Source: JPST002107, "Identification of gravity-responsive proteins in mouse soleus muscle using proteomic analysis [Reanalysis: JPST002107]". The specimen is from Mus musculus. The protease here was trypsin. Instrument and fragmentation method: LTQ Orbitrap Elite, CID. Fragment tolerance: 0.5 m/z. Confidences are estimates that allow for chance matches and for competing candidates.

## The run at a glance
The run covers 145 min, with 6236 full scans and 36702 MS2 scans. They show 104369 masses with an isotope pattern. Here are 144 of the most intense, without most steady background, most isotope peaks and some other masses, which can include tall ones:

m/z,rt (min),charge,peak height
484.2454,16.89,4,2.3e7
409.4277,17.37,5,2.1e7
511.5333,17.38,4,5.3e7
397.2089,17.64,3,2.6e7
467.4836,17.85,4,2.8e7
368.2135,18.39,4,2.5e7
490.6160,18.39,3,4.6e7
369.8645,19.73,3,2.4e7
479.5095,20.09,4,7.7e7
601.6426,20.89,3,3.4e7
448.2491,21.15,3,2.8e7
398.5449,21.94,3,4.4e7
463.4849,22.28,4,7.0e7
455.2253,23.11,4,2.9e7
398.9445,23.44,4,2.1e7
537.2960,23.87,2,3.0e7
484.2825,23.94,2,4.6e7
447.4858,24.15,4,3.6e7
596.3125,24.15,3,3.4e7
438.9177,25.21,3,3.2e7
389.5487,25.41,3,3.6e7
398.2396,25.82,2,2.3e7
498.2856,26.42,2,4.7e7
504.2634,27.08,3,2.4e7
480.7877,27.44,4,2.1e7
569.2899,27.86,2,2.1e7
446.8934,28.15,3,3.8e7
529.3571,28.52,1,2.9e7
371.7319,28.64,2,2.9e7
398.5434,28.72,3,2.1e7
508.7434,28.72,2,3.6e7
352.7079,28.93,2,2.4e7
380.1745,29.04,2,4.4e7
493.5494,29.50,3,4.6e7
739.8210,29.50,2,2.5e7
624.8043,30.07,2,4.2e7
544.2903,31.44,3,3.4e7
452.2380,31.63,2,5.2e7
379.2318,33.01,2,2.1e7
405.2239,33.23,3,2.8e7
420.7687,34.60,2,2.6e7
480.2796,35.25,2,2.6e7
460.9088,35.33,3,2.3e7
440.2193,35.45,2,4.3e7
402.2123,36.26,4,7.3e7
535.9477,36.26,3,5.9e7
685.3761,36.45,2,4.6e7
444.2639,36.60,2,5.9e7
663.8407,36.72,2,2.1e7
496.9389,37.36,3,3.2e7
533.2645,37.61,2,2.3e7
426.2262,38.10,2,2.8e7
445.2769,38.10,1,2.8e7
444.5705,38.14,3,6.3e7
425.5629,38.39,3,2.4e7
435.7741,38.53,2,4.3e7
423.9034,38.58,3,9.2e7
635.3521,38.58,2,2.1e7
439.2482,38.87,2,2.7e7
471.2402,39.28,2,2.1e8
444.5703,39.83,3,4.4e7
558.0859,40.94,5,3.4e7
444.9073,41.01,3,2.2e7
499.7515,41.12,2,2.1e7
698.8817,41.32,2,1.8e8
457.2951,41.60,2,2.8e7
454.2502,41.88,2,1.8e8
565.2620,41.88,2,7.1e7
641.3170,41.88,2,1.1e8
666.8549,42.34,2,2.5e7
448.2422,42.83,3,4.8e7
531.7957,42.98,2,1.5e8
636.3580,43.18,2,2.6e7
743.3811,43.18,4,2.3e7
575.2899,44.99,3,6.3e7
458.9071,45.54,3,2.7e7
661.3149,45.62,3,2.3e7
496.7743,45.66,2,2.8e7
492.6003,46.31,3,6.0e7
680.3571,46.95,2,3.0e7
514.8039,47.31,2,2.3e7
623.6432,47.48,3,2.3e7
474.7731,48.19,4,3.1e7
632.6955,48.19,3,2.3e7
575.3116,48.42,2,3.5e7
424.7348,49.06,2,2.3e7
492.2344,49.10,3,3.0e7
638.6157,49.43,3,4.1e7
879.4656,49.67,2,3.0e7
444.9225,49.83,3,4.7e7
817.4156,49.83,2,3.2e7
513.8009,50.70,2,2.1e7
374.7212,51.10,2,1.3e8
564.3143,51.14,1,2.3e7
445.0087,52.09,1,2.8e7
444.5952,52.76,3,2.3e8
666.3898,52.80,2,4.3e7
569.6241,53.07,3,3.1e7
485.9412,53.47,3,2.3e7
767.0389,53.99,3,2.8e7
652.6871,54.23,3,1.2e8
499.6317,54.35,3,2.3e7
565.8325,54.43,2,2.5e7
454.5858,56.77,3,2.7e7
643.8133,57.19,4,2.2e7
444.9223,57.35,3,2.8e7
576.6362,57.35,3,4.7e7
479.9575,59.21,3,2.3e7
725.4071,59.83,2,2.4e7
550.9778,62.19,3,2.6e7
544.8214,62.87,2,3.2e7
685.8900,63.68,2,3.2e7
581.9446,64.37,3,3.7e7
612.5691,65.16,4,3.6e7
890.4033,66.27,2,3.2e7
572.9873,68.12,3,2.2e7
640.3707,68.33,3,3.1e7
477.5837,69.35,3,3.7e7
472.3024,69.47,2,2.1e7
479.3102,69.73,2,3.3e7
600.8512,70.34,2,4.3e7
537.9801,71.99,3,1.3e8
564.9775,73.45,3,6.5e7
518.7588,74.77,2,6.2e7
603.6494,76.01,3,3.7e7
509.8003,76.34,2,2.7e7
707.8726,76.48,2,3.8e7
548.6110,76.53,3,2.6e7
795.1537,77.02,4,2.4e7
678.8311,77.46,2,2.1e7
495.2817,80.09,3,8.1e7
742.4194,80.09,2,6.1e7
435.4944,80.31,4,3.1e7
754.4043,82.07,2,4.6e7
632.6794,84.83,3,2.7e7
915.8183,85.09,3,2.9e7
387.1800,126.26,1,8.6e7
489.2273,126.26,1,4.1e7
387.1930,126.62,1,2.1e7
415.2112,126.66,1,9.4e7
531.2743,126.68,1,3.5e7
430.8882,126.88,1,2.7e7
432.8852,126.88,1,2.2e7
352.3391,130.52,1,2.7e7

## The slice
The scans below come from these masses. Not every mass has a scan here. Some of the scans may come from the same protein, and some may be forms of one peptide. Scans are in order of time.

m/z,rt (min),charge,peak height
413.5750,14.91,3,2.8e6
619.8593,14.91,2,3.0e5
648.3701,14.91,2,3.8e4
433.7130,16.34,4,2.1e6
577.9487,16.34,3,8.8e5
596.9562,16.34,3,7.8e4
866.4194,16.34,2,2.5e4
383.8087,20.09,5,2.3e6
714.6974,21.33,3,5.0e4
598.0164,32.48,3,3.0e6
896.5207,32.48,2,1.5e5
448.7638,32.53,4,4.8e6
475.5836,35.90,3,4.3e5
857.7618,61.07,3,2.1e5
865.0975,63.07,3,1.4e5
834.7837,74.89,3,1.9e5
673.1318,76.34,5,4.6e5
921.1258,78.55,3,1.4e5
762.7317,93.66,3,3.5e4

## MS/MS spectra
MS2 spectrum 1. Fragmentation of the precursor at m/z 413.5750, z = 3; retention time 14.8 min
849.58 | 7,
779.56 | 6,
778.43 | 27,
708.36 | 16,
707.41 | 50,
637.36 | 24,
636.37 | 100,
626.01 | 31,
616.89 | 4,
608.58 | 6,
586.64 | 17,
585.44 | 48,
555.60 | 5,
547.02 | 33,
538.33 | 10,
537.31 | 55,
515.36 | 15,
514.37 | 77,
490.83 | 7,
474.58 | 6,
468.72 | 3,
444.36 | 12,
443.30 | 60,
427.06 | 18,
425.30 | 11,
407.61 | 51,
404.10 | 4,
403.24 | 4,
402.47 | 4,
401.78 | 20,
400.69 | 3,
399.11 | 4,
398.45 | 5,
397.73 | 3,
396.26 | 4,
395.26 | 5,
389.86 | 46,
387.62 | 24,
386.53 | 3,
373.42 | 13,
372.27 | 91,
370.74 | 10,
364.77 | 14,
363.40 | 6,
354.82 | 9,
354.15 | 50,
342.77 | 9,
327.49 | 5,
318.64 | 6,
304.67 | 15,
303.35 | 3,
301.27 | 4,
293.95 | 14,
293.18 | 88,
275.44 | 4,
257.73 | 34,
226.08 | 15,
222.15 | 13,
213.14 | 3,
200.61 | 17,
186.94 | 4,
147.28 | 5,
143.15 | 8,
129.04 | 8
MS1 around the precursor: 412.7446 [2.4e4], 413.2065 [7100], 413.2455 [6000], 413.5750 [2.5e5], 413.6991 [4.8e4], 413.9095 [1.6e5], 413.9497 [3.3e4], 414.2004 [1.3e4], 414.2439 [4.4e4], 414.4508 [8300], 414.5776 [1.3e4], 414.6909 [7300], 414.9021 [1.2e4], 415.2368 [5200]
Peptide call: EEKPAVAAAPKK
Probability: 0.99
Fragment matches: 147.28 is y1+; 222.15 is y4++; 257.73 is y5++; 293.18 is y6++; 342.77 is y7++; 363.40 is b7++; 370.74 is y11+++; 372.27 is y3+; 373.42 is y3+ isotope; 389.86 is b8-H2O++; 407.61 is precursor-H2O+++; 425.30 is y4-H2O+ or b9-H2O++; 427.06 is y9++; 443.30 is y4+; 444.36 is y4+ isotope; 490.83 is y10++; 514.37 is y5+; 515.36 is y5+ isotope; 537.31 is b5-H2O+; 547.02 is b11++; 555.60 is y11++; 585.44 is y6+; 636.37 is b6-H2O+; 637.36 is b6-H2O+ isotope; 707.41 is b7-H2O+; 708.36 is b7-H2O+ isotope; 778.43 is b8-H2O+; 779.56 is b8-H2O+ isotope

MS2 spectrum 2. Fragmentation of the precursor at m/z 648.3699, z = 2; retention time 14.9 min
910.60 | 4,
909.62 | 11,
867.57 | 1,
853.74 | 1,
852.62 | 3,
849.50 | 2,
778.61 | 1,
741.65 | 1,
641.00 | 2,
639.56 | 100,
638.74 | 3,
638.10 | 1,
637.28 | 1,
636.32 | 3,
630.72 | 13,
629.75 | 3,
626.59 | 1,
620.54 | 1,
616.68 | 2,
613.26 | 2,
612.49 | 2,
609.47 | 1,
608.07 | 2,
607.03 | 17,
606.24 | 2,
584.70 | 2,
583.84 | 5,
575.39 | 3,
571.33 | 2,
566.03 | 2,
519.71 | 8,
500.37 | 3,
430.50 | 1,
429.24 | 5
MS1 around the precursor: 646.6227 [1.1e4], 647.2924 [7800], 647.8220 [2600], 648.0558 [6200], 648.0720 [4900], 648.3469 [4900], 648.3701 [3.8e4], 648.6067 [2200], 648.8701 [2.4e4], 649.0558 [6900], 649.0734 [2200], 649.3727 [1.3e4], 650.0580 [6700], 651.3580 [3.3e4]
Against scan 1, this peptide measures about 57.02 Da heavier. Moved by the same mass, divided by the ion's charge: scan 1's y3+ to 429.24, y4+ to 500.37, y10++ to 519.71, y11++ to 583.84.
Peptide call: EEKPAVAAAPK[+57.0215]K
Probability: 0.70
Fragment matches: 429.24 is y3+; 500.37 is y4+; 519.71 is y10++; 583.84 is y11++; 636.32 is b6-H2O+; 639.56 is precursor-H2O++; 909.62 is y9+; 910.60 is y9+ isotope

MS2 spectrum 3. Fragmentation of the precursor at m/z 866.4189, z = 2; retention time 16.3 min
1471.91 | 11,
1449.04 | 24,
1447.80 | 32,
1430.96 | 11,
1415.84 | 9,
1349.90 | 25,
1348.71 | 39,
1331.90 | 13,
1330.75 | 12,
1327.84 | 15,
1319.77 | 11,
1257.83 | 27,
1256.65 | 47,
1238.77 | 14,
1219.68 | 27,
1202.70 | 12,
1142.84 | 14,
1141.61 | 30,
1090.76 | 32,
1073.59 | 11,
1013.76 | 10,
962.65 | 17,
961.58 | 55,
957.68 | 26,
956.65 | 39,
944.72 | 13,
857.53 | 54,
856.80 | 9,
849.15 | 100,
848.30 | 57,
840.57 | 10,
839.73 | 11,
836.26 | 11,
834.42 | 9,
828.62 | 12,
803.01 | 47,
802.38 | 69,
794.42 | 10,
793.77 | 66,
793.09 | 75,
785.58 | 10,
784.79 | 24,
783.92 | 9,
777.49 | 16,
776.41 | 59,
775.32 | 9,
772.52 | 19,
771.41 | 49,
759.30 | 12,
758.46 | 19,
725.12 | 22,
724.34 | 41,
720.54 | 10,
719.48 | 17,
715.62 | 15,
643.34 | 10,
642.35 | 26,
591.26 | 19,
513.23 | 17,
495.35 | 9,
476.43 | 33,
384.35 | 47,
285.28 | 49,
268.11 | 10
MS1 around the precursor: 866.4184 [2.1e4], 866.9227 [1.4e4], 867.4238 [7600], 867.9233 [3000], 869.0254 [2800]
Peptide call: FHVEEEGKGKDASGNK
Probability: 0.99
Fragment matches: 285.28 is b2+; 384.35 is b3+; 476.43 is y5+; 495.35 is b4-H2O+; 513.23 is b4+; 591.26 is y6+; 642.35 is b5+; 643.34 is b5+ isotope; 715.62 is y14-H2O++; 719.48 is y7+; 720.54 is y7+ isotope; 724.34 is y14++; 758.46 is y8-H2O+; 759.30 is y8-H2O+ isotope; 771.41 is b6+; 772.52 is b6+ isotope; 776.41 is y8+; 777.49 is y8+ isotope; 793.09 is y15++; 857.53 is precursor-H2O++; 956.65 is b8+; 957.68 is b8+ isotope; 961.58 is y10+; 962.65 is y10+ isotope; 1073.59 is y11-NH3+; 1090.76 is y11+; 1141.61 is b10+; 1219.68 is y12+; 1256.65 is b11+; 1257.83 is b11+ isotope; 1327.84 is b12+; 1330.75 is y13-H2O+; 1331.90 is y13-H2O+ isotope; 1348.71 is y13+; 1349.90 is y13+ isotope; 1447.80 is y14+; 1471.91 is b14+

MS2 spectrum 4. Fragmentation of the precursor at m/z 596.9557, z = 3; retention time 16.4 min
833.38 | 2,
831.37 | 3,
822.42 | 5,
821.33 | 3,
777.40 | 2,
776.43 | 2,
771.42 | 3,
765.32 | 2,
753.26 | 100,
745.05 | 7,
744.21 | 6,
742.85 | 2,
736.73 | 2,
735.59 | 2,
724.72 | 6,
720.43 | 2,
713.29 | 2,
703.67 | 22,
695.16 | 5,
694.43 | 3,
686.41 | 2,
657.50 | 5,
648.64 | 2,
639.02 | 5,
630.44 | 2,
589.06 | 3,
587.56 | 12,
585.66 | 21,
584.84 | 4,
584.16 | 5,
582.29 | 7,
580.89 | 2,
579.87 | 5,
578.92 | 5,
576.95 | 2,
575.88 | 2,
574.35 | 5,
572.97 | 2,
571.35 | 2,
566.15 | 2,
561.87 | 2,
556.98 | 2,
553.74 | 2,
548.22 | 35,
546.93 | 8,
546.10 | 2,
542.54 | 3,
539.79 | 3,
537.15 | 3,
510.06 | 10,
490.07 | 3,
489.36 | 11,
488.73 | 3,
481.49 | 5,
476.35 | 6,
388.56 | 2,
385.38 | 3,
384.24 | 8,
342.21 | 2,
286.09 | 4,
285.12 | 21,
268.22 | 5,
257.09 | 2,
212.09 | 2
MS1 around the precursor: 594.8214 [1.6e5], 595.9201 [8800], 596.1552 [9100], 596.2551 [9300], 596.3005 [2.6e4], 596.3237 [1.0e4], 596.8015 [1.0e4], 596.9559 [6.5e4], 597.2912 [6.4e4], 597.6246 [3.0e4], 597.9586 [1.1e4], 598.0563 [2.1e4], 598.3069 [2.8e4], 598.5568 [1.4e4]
Compared with scan 3, this peptide measures about 57.02 Da heavier. Recurring here: scan 3's b2+, b3+, b6+ and y5+.
Peptide call: FHVEEEGKGKD[+57.0215]ASGNK
Probability: 0.55
Other candidates: FHVEEEGKGK[+57.0215]DASGNK (prob. 0.15)
Too few site-determining ions to place the modification firmly.
Fragment matches under the best match: 285.12 is b2+; 384.24 is b3+; 385.38 is b3+ isotope; 476.35 is y5+; 510.06 is y10++; 548.22 is y15+++; 574.35 is y11++; 703.67 is y13++; 753.26 is y14++ or b6-H2O+; 771.42 is b6+

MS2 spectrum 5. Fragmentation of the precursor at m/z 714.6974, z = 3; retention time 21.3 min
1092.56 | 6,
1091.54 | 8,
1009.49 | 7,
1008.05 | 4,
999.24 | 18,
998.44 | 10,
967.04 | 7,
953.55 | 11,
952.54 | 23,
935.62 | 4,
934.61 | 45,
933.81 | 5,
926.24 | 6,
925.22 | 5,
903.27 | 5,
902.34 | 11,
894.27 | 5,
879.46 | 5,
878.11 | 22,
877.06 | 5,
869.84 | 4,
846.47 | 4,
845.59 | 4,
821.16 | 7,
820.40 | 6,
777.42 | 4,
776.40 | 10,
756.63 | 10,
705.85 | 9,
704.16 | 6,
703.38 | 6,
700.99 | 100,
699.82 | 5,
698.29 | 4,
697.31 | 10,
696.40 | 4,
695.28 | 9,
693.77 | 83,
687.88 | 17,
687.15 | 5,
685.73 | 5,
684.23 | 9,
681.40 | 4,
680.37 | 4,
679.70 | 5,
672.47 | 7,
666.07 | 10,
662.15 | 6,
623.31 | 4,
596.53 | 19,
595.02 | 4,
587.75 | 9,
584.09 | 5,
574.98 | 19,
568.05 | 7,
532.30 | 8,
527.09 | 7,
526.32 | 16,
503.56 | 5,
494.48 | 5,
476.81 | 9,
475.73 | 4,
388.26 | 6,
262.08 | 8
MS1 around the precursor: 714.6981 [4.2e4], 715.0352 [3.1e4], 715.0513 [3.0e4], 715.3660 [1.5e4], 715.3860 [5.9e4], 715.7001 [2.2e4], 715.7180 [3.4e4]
Peptide call: LQPSQLDPEASISAILC[+57.0215]D[+57.0215]K
Probability: 0.20
Other candidates: TLGC[+57.0215]ARSSSAAASTQPAVHAAK (prob. 0.10)
Different peptides fit this precursor.
Fragment matches under the best match: 526.32 is a5+; 532.30 is y9++; 568.05 is y10++; 574.98 is b11-H2O++; 684.23 is b13++; 776.40 is y6+; 777.42 is y6+ isotope; 879.46 is b8+; 902.34 is y16++; 998.44 is b18++

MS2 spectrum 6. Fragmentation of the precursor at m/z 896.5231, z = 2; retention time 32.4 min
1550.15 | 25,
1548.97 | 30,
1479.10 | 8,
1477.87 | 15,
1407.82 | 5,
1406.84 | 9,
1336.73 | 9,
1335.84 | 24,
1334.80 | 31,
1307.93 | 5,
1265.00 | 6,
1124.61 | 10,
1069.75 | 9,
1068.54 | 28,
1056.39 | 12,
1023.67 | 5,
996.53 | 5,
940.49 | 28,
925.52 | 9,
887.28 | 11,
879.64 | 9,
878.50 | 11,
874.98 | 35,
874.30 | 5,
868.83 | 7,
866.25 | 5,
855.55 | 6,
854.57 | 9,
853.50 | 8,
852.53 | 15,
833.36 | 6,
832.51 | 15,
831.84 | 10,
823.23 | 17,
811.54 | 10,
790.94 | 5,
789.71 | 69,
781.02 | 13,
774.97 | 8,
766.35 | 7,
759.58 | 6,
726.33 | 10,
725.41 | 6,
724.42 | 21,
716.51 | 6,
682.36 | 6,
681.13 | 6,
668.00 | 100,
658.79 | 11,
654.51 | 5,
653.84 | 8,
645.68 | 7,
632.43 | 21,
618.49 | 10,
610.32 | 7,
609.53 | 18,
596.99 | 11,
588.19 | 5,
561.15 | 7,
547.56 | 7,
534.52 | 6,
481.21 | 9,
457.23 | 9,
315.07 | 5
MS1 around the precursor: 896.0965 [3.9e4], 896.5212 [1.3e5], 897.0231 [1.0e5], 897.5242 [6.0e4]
Peptide call: TIPITREEKPAVAAAPK
Probability: 0.99
Fragment matches: 315.07 is y3+; 457.23 is y5+; 654.51 is a6+; 682.36 is b6+; 724.42 is y8+; 725.41 is y8+ isotope; 774.97 is b15++; 789.71 is y15++; 811.54 is b7+; 852.53 is y9+; 853.50 is y9+ isotope; 940.49 is b8+; 1068.54 is b9+; 1406.84 is b13+; 1407.82 is b13+ isotope; 1477.87 is b14+; 1548.97 is b15+; 1550.15 is b15+ isotope

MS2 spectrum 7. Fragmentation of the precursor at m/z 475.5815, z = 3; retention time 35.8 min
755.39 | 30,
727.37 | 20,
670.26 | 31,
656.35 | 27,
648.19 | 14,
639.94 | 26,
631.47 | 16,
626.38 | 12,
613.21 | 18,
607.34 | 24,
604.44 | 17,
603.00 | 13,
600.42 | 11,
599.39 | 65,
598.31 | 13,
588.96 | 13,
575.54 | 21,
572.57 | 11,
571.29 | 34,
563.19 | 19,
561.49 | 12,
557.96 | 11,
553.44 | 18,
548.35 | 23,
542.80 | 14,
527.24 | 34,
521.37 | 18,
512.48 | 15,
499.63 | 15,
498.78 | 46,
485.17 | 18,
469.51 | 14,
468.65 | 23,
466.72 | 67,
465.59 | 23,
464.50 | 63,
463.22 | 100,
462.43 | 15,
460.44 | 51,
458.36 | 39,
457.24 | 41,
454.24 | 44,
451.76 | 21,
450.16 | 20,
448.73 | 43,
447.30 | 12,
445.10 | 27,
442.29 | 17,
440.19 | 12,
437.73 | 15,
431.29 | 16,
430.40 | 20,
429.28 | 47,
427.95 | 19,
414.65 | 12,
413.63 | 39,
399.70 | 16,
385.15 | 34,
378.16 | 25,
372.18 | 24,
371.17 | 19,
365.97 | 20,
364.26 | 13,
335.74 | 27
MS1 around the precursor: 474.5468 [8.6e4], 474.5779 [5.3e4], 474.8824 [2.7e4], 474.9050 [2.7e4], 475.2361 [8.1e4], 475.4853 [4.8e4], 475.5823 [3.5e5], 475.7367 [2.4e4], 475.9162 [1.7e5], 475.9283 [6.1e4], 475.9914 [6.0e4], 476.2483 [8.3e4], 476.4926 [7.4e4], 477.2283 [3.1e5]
Peptide call: [+57.0215]-AHSSMVGVNLPQK
Probability: 0.40
Other candidates: AH[+57.0215]SSMVGVNLPQK (prob. 0.30)
Too few site-determining ions to place the modification firmly.
Fragment matches under the best match: 335.74 is b6++; 364.26 is b7++; 372.18 is y3+; 378.16 is y7++; 413.63 is b8++; 427.95 is y8++; 440.19 is b4+; 527.24 is b10++; 571.29 is b5+; 599.39 is y5+; 600.42 is y5+ isotope; 639.94 is b12++ or y12-H2O++; 670.26 is b6+; 727.37 is b7+; 755.39 is y7+

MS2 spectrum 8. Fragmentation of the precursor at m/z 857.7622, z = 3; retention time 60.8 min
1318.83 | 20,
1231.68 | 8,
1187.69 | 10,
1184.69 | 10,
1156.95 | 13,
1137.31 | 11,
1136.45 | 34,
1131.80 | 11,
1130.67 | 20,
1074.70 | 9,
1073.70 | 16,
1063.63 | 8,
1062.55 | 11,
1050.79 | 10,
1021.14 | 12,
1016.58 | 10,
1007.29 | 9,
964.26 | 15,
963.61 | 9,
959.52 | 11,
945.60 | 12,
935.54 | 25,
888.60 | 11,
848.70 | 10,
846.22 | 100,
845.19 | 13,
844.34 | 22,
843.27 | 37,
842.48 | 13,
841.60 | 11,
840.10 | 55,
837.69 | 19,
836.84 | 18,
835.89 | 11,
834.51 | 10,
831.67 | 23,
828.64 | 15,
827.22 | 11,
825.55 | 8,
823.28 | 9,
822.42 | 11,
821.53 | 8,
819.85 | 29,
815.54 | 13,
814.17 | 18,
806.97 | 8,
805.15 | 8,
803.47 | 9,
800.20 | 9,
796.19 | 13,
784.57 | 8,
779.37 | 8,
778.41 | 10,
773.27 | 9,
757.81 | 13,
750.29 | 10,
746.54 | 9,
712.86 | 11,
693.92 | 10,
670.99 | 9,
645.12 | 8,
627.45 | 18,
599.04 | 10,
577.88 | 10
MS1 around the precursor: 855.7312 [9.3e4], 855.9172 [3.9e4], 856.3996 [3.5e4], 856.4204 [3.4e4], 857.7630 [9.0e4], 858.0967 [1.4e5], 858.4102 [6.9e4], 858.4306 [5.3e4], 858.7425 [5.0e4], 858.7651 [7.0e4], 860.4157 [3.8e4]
Peptide call: not identified

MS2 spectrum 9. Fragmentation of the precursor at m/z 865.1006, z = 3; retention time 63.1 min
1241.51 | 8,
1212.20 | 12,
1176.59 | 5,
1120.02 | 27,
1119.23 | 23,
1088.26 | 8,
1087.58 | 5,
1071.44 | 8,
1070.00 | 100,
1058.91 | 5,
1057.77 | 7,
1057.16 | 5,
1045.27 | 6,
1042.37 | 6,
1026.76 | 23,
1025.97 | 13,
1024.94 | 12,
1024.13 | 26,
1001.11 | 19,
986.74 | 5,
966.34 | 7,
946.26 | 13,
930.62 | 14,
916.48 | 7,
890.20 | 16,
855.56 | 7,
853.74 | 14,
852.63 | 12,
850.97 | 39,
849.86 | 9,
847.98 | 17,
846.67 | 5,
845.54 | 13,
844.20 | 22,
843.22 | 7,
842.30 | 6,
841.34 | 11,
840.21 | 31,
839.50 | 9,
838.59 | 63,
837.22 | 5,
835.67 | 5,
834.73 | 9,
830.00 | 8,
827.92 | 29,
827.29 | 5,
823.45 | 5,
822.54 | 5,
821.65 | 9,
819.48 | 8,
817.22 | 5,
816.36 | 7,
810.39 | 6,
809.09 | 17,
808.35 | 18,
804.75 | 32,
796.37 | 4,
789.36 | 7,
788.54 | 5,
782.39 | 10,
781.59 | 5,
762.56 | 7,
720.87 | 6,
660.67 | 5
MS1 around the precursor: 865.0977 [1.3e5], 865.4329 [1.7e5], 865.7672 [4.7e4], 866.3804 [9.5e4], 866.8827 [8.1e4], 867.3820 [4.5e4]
Peptide call: LGGEVSC[+57.0215]LVAGTKC[+57.0215]DK[+57.0215]VVQDLC[+57.0215]K
Probability: 0.25
Other candidates: LGGEVSC[+57.0215]LVAGTK[+57.0215]C[+57.0215]DKVVQDLC[+57.0215]K (prob. 0.25); LGGEVSC[+57.0215]LVAGTKC[+57.0215]DKVVQD[+57.0215]LC[+57.0215]K (prob. 0.10); LGGEVSC[+57.0215]LVAGTKC[+57.0215]D[+57.0215]KVVQDLC[+57.0215]K (prob. 0.10)
Too few site-determining ions to place the modification firmly.
Fragment matches under the best match: 804.75 is y13++; 816.36 is b8+; 840.21 is y14++; 916.48 is b17++; 946.26 is y16++; 1025.97 is y17++; 1070.00 is y18++; 1087.58 is b20++; 1119.23 is y19++; 1212.20 is y21++

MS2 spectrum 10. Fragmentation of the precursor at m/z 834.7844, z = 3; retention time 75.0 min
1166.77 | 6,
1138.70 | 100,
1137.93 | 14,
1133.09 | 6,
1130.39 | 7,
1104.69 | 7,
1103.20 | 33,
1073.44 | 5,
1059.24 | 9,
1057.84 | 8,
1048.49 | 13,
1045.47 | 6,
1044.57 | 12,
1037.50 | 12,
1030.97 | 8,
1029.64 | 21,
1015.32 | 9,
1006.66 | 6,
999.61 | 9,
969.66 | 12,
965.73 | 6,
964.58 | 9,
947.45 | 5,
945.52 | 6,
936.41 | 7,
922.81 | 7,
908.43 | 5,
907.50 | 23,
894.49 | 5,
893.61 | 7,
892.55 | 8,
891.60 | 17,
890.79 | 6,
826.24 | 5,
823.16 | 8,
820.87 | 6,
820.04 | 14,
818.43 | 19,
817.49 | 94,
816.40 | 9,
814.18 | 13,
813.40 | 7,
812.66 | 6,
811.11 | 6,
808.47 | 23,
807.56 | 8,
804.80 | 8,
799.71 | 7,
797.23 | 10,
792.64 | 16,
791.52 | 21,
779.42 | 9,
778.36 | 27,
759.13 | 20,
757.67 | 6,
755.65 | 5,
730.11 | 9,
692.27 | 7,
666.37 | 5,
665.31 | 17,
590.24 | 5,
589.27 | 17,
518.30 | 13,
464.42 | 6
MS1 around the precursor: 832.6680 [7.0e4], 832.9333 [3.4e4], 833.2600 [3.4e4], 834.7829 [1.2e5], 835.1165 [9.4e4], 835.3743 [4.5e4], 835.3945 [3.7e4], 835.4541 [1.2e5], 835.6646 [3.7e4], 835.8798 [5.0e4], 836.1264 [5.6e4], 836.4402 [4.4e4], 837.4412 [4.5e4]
Peptide call: [+57.0215]-GIAFEDVRVPKENVLIGEGAGFK
Probability: 0.25
Other candidates: GIAFE[+57.0215]DVRVPKENVLIGEGAGFK (prob. 0.10)
Too few site-determining ions to place the modification firmly.
Fragment matches under the best match: 665.31 is y7+; 666.37 is y7+ isotope; 730.11 is y14++; 778.36 is y8+; 891.60 is y9+; 892.55 is y9+ isotope; 907.50 is y17++; 945.52 is b8+; 964.58 is y18++; 1044.57 is b9+; 1045.47 is b9+ isotope; 1104.69 is y11+

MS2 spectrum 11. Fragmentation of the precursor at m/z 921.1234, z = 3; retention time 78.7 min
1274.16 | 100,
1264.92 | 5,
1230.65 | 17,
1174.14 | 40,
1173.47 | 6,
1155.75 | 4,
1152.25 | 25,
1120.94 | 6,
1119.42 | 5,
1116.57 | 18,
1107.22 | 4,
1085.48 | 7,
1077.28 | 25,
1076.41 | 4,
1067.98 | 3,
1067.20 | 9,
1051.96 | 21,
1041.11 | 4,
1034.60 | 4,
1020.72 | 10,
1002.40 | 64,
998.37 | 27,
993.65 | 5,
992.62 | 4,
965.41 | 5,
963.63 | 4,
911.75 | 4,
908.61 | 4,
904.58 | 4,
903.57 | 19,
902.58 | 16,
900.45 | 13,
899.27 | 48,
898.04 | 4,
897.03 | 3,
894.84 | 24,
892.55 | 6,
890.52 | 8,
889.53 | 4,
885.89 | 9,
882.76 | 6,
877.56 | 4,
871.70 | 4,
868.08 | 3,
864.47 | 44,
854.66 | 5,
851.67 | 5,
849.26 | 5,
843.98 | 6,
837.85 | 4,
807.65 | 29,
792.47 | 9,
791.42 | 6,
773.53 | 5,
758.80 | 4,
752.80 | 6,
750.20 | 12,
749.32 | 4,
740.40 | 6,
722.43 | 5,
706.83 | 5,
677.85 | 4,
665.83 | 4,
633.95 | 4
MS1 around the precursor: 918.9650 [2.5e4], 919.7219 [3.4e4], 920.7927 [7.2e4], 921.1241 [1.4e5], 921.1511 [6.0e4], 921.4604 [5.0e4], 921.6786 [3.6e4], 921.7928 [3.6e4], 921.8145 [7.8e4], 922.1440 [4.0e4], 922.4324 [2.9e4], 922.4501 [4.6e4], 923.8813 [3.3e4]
Peptide call: TLSLDEVYLIDSGAQ[+0.9840]YKDGTTDVTR
Probability: 0.85
Fragment matches: 706.83 is y13++; 740.40 is b7-H2O+; 749.32 is y7+; 750.20 is y14++; 864.47 is y8+ or y16++; 885.89 is b16++; 903.57 is b8-H2O+; 904.58 is b8-H2O+ isotope; 992.62 is y9+; 1002.40 is y18++; 1034.60 is b9+; 1051.96 is y19++; 1077.28 is b20-H2O++; 1116.57 is y20++; 1174.14 is y21++; 1230.65 is y22++; 1274.16 is y23++

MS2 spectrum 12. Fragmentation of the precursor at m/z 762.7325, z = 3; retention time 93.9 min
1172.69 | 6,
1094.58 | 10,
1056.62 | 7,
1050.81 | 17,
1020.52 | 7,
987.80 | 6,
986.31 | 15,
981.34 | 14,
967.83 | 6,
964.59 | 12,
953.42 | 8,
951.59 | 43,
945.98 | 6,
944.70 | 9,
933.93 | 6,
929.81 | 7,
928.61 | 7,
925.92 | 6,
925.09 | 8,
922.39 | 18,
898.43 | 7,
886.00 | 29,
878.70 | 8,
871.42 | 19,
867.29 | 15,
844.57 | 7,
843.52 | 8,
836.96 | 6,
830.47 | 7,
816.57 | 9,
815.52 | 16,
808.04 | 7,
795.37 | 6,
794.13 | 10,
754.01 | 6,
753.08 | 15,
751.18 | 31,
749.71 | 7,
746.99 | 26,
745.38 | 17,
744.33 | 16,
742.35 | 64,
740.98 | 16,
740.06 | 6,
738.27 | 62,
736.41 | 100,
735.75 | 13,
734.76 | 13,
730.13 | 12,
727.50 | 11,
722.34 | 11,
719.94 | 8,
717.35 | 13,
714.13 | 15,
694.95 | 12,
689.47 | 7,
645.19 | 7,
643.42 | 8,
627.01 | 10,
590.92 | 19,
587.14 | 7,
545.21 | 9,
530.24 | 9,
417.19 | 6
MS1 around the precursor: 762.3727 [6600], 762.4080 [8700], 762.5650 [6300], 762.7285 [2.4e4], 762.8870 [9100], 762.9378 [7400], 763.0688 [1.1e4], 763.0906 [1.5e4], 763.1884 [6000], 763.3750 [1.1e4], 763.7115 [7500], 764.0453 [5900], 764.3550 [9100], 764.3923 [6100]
Peptide call: MRELERLDLSNNN[+0.9840]LTTLPR
Probability: 0.45
Other candidates: MRELERLDLSN[+0.9840]NNLTTLPR (prob. 0.20); MRELER[+0.9840]LDLSNNNLTTLPR (prob. 0.15); MRELERLDLSNN[+0.9840]NLTTLPR (prob. 0.05)
Too few site-determining ions to place the modification firmly.
Fragment matches under the best match: 417.19 is b3+; 530.24 is b4+; 727.50 is b12-H2O++ or y13-H2O++; 736.41 is y13++ or b12++; 794.13 is b13++; 815.52 is y7+ or b6+; 928.61 is b7+; 951.59 is b16++; 1056.62 is b18++

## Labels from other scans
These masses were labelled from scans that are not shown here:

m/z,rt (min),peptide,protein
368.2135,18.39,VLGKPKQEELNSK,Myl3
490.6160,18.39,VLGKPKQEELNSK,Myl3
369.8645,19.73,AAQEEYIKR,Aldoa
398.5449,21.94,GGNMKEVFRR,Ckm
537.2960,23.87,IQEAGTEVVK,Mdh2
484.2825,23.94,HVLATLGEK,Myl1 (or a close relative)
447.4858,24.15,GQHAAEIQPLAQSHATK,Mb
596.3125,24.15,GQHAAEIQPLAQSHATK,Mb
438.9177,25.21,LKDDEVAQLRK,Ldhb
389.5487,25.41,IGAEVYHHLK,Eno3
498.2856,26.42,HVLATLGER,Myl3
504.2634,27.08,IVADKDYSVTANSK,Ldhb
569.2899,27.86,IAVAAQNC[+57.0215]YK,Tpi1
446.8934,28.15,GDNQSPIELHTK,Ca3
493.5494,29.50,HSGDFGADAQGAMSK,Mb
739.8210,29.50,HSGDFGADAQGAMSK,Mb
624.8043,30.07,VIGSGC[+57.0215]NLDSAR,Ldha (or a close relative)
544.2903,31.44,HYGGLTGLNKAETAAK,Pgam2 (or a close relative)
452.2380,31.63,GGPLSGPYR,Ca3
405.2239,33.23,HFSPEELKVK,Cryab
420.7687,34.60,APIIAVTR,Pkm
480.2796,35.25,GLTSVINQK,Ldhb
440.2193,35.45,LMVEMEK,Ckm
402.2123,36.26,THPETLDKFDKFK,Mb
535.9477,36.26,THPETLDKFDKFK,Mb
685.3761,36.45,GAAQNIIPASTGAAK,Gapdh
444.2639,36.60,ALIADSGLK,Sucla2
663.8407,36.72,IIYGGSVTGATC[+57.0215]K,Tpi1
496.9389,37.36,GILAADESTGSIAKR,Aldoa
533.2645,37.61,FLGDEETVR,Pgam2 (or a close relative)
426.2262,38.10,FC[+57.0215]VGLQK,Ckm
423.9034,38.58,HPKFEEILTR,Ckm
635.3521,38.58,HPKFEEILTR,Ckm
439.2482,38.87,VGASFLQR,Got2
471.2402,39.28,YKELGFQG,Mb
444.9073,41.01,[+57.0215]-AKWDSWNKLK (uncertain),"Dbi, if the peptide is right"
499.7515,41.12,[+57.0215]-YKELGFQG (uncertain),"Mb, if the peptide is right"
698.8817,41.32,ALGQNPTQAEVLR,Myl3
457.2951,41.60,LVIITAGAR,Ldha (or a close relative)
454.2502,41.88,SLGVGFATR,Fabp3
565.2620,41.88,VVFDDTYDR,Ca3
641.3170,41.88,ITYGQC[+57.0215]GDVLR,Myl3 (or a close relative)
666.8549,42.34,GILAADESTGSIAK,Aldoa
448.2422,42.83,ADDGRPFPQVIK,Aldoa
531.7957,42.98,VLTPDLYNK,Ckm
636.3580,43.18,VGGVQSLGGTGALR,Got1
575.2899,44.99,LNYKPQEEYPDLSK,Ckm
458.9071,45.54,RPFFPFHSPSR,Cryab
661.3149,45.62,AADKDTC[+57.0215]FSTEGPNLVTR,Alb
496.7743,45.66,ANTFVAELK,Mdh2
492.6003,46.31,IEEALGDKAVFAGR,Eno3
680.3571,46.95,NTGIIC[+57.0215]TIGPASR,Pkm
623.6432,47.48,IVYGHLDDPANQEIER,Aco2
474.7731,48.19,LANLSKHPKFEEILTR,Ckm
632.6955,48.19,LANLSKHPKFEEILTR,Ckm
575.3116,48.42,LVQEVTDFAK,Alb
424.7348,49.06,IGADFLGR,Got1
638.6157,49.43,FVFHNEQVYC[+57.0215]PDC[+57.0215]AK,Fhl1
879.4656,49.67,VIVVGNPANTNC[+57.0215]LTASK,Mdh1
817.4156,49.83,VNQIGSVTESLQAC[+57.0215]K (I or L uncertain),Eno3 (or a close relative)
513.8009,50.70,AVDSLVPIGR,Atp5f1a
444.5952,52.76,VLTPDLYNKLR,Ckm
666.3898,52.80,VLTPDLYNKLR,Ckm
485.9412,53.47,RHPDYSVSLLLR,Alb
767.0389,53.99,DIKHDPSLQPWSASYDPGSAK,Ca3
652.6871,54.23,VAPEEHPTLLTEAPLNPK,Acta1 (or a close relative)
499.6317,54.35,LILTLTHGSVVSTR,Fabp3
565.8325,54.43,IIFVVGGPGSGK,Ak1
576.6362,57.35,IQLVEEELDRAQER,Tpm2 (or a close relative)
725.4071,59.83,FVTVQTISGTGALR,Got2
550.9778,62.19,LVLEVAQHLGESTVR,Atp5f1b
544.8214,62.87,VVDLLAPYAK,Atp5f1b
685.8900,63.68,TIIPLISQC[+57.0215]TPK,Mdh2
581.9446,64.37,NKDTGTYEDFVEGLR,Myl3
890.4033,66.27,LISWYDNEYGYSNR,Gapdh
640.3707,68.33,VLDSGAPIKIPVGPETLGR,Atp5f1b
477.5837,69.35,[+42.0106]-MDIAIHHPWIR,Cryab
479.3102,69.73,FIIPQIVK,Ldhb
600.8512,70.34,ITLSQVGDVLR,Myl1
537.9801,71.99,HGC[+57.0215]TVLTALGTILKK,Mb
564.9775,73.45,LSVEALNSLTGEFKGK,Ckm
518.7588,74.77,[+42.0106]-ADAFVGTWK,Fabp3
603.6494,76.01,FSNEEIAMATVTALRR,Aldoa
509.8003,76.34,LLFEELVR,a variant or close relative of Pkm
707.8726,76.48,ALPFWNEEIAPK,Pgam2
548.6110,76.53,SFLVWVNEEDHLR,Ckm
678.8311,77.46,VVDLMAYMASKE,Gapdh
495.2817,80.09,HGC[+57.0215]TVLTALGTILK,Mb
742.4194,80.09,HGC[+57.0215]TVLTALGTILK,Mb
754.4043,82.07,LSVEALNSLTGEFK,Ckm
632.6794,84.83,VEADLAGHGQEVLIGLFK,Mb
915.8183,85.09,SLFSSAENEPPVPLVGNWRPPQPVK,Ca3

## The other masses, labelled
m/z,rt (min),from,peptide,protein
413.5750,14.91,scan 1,EEKPAVAAAPKK,Cryab
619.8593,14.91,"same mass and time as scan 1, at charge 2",EEKPAVAAAPKK,Cryab
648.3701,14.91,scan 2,EEKPAVAAAPK[+57.0215]K (uncertain),"Cryab, if the peptide is right"
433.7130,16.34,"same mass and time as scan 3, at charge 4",FHVEEEGKGKDASGNK,Pgk1
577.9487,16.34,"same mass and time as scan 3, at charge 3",FHVEEEGKGKDASGNK,Pgk1
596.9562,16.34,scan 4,FHVEEEGKGKD[+57.0215]ASGNK (uncertain),"Pgk1, if the peptide is right"
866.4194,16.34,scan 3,FHVEEEGKGKDASGNK,Pgk1
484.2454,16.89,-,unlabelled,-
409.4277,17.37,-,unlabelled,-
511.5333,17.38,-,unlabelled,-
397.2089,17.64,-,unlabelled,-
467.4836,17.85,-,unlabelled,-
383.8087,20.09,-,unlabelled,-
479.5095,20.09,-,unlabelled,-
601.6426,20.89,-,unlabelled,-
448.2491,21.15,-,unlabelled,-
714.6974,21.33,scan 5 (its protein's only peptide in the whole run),LQPSQLDPEASISAILC[+57.0215]D[+57.0215]K (only a guess),"Tacc2, if the peptide is right (rests on one peptide)"
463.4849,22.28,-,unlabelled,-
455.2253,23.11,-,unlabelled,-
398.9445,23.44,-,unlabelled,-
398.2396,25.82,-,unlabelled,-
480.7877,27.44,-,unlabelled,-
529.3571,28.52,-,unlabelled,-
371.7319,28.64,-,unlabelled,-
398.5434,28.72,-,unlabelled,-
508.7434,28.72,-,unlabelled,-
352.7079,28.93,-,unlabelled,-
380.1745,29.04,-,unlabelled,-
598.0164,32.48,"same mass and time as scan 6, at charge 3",TIPITREEKPAVAAAPK,Cryab
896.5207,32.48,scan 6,TIPITREEKPAVAAAPK,Cryab
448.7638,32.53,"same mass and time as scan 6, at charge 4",TIPITREEKPAVAAAPK,Cryab
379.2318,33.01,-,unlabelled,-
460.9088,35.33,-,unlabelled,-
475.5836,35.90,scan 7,[+57.0215]-AHSSMVGVNLPQK (only a guess),"Pgk1, if the peptide is right"
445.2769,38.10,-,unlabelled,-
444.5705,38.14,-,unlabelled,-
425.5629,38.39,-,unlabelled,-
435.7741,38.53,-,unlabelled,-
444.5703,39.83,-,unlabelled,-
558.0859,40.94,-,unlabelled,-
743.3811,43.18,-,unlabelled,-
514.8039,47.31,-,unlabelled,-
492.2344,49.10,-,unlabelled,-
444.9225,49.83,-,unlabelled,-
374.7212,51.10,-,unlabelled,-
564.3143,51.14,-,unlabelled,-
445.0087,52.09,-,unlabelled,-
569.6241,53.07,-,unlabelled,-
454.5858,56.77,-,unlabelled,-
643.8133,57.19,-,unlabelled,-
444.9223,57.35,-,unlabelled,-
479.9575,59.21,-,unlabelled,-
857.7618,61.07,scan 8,unlabelled,-
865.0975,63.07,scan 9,LGGEVSC[+57.0215]LVAGTKC[+57.0215]DK[+57.0215]VVQDLC[+57.0215]K (only a guess),"Etfa, if the peptide is right"
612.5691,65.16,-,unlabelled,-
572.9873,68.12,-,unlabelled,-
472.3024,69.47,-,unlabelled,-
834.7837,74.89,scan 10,[+57.0215]-GIAFEDVRVPKENVLIGEGAGFK (only a guess),"Acadm, if the peptide is right"
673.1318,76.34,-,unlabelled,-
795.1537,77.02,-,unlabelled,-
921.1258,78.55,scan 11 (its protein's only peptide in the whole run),TLSLDEVYLIDSGAQ[+0.9840]YKDGTTDVTR,Xpnpep1 (rests on one peptide)
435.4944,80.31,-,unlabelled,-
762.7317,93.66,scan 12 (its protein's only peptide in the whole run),MRELERLDLSNNN[+0.9840]LTTLPR (site uncertain),Flrt1 (rests on one peptide)
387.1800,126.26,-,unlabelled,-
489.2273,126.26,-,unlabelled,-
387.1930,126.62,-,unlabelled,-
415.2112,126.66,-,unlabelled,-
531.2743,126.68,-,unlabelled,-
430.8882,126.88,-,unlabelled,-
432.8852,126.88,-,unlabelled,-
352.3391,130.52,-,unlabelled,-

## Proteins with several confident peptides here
- Scans 1 and 6: 2 peptides of Alpha-crystallin B chain (Cryab, P23927). These scans cover residues 158-175 of its 175 residues. Scan 2 may belong here too.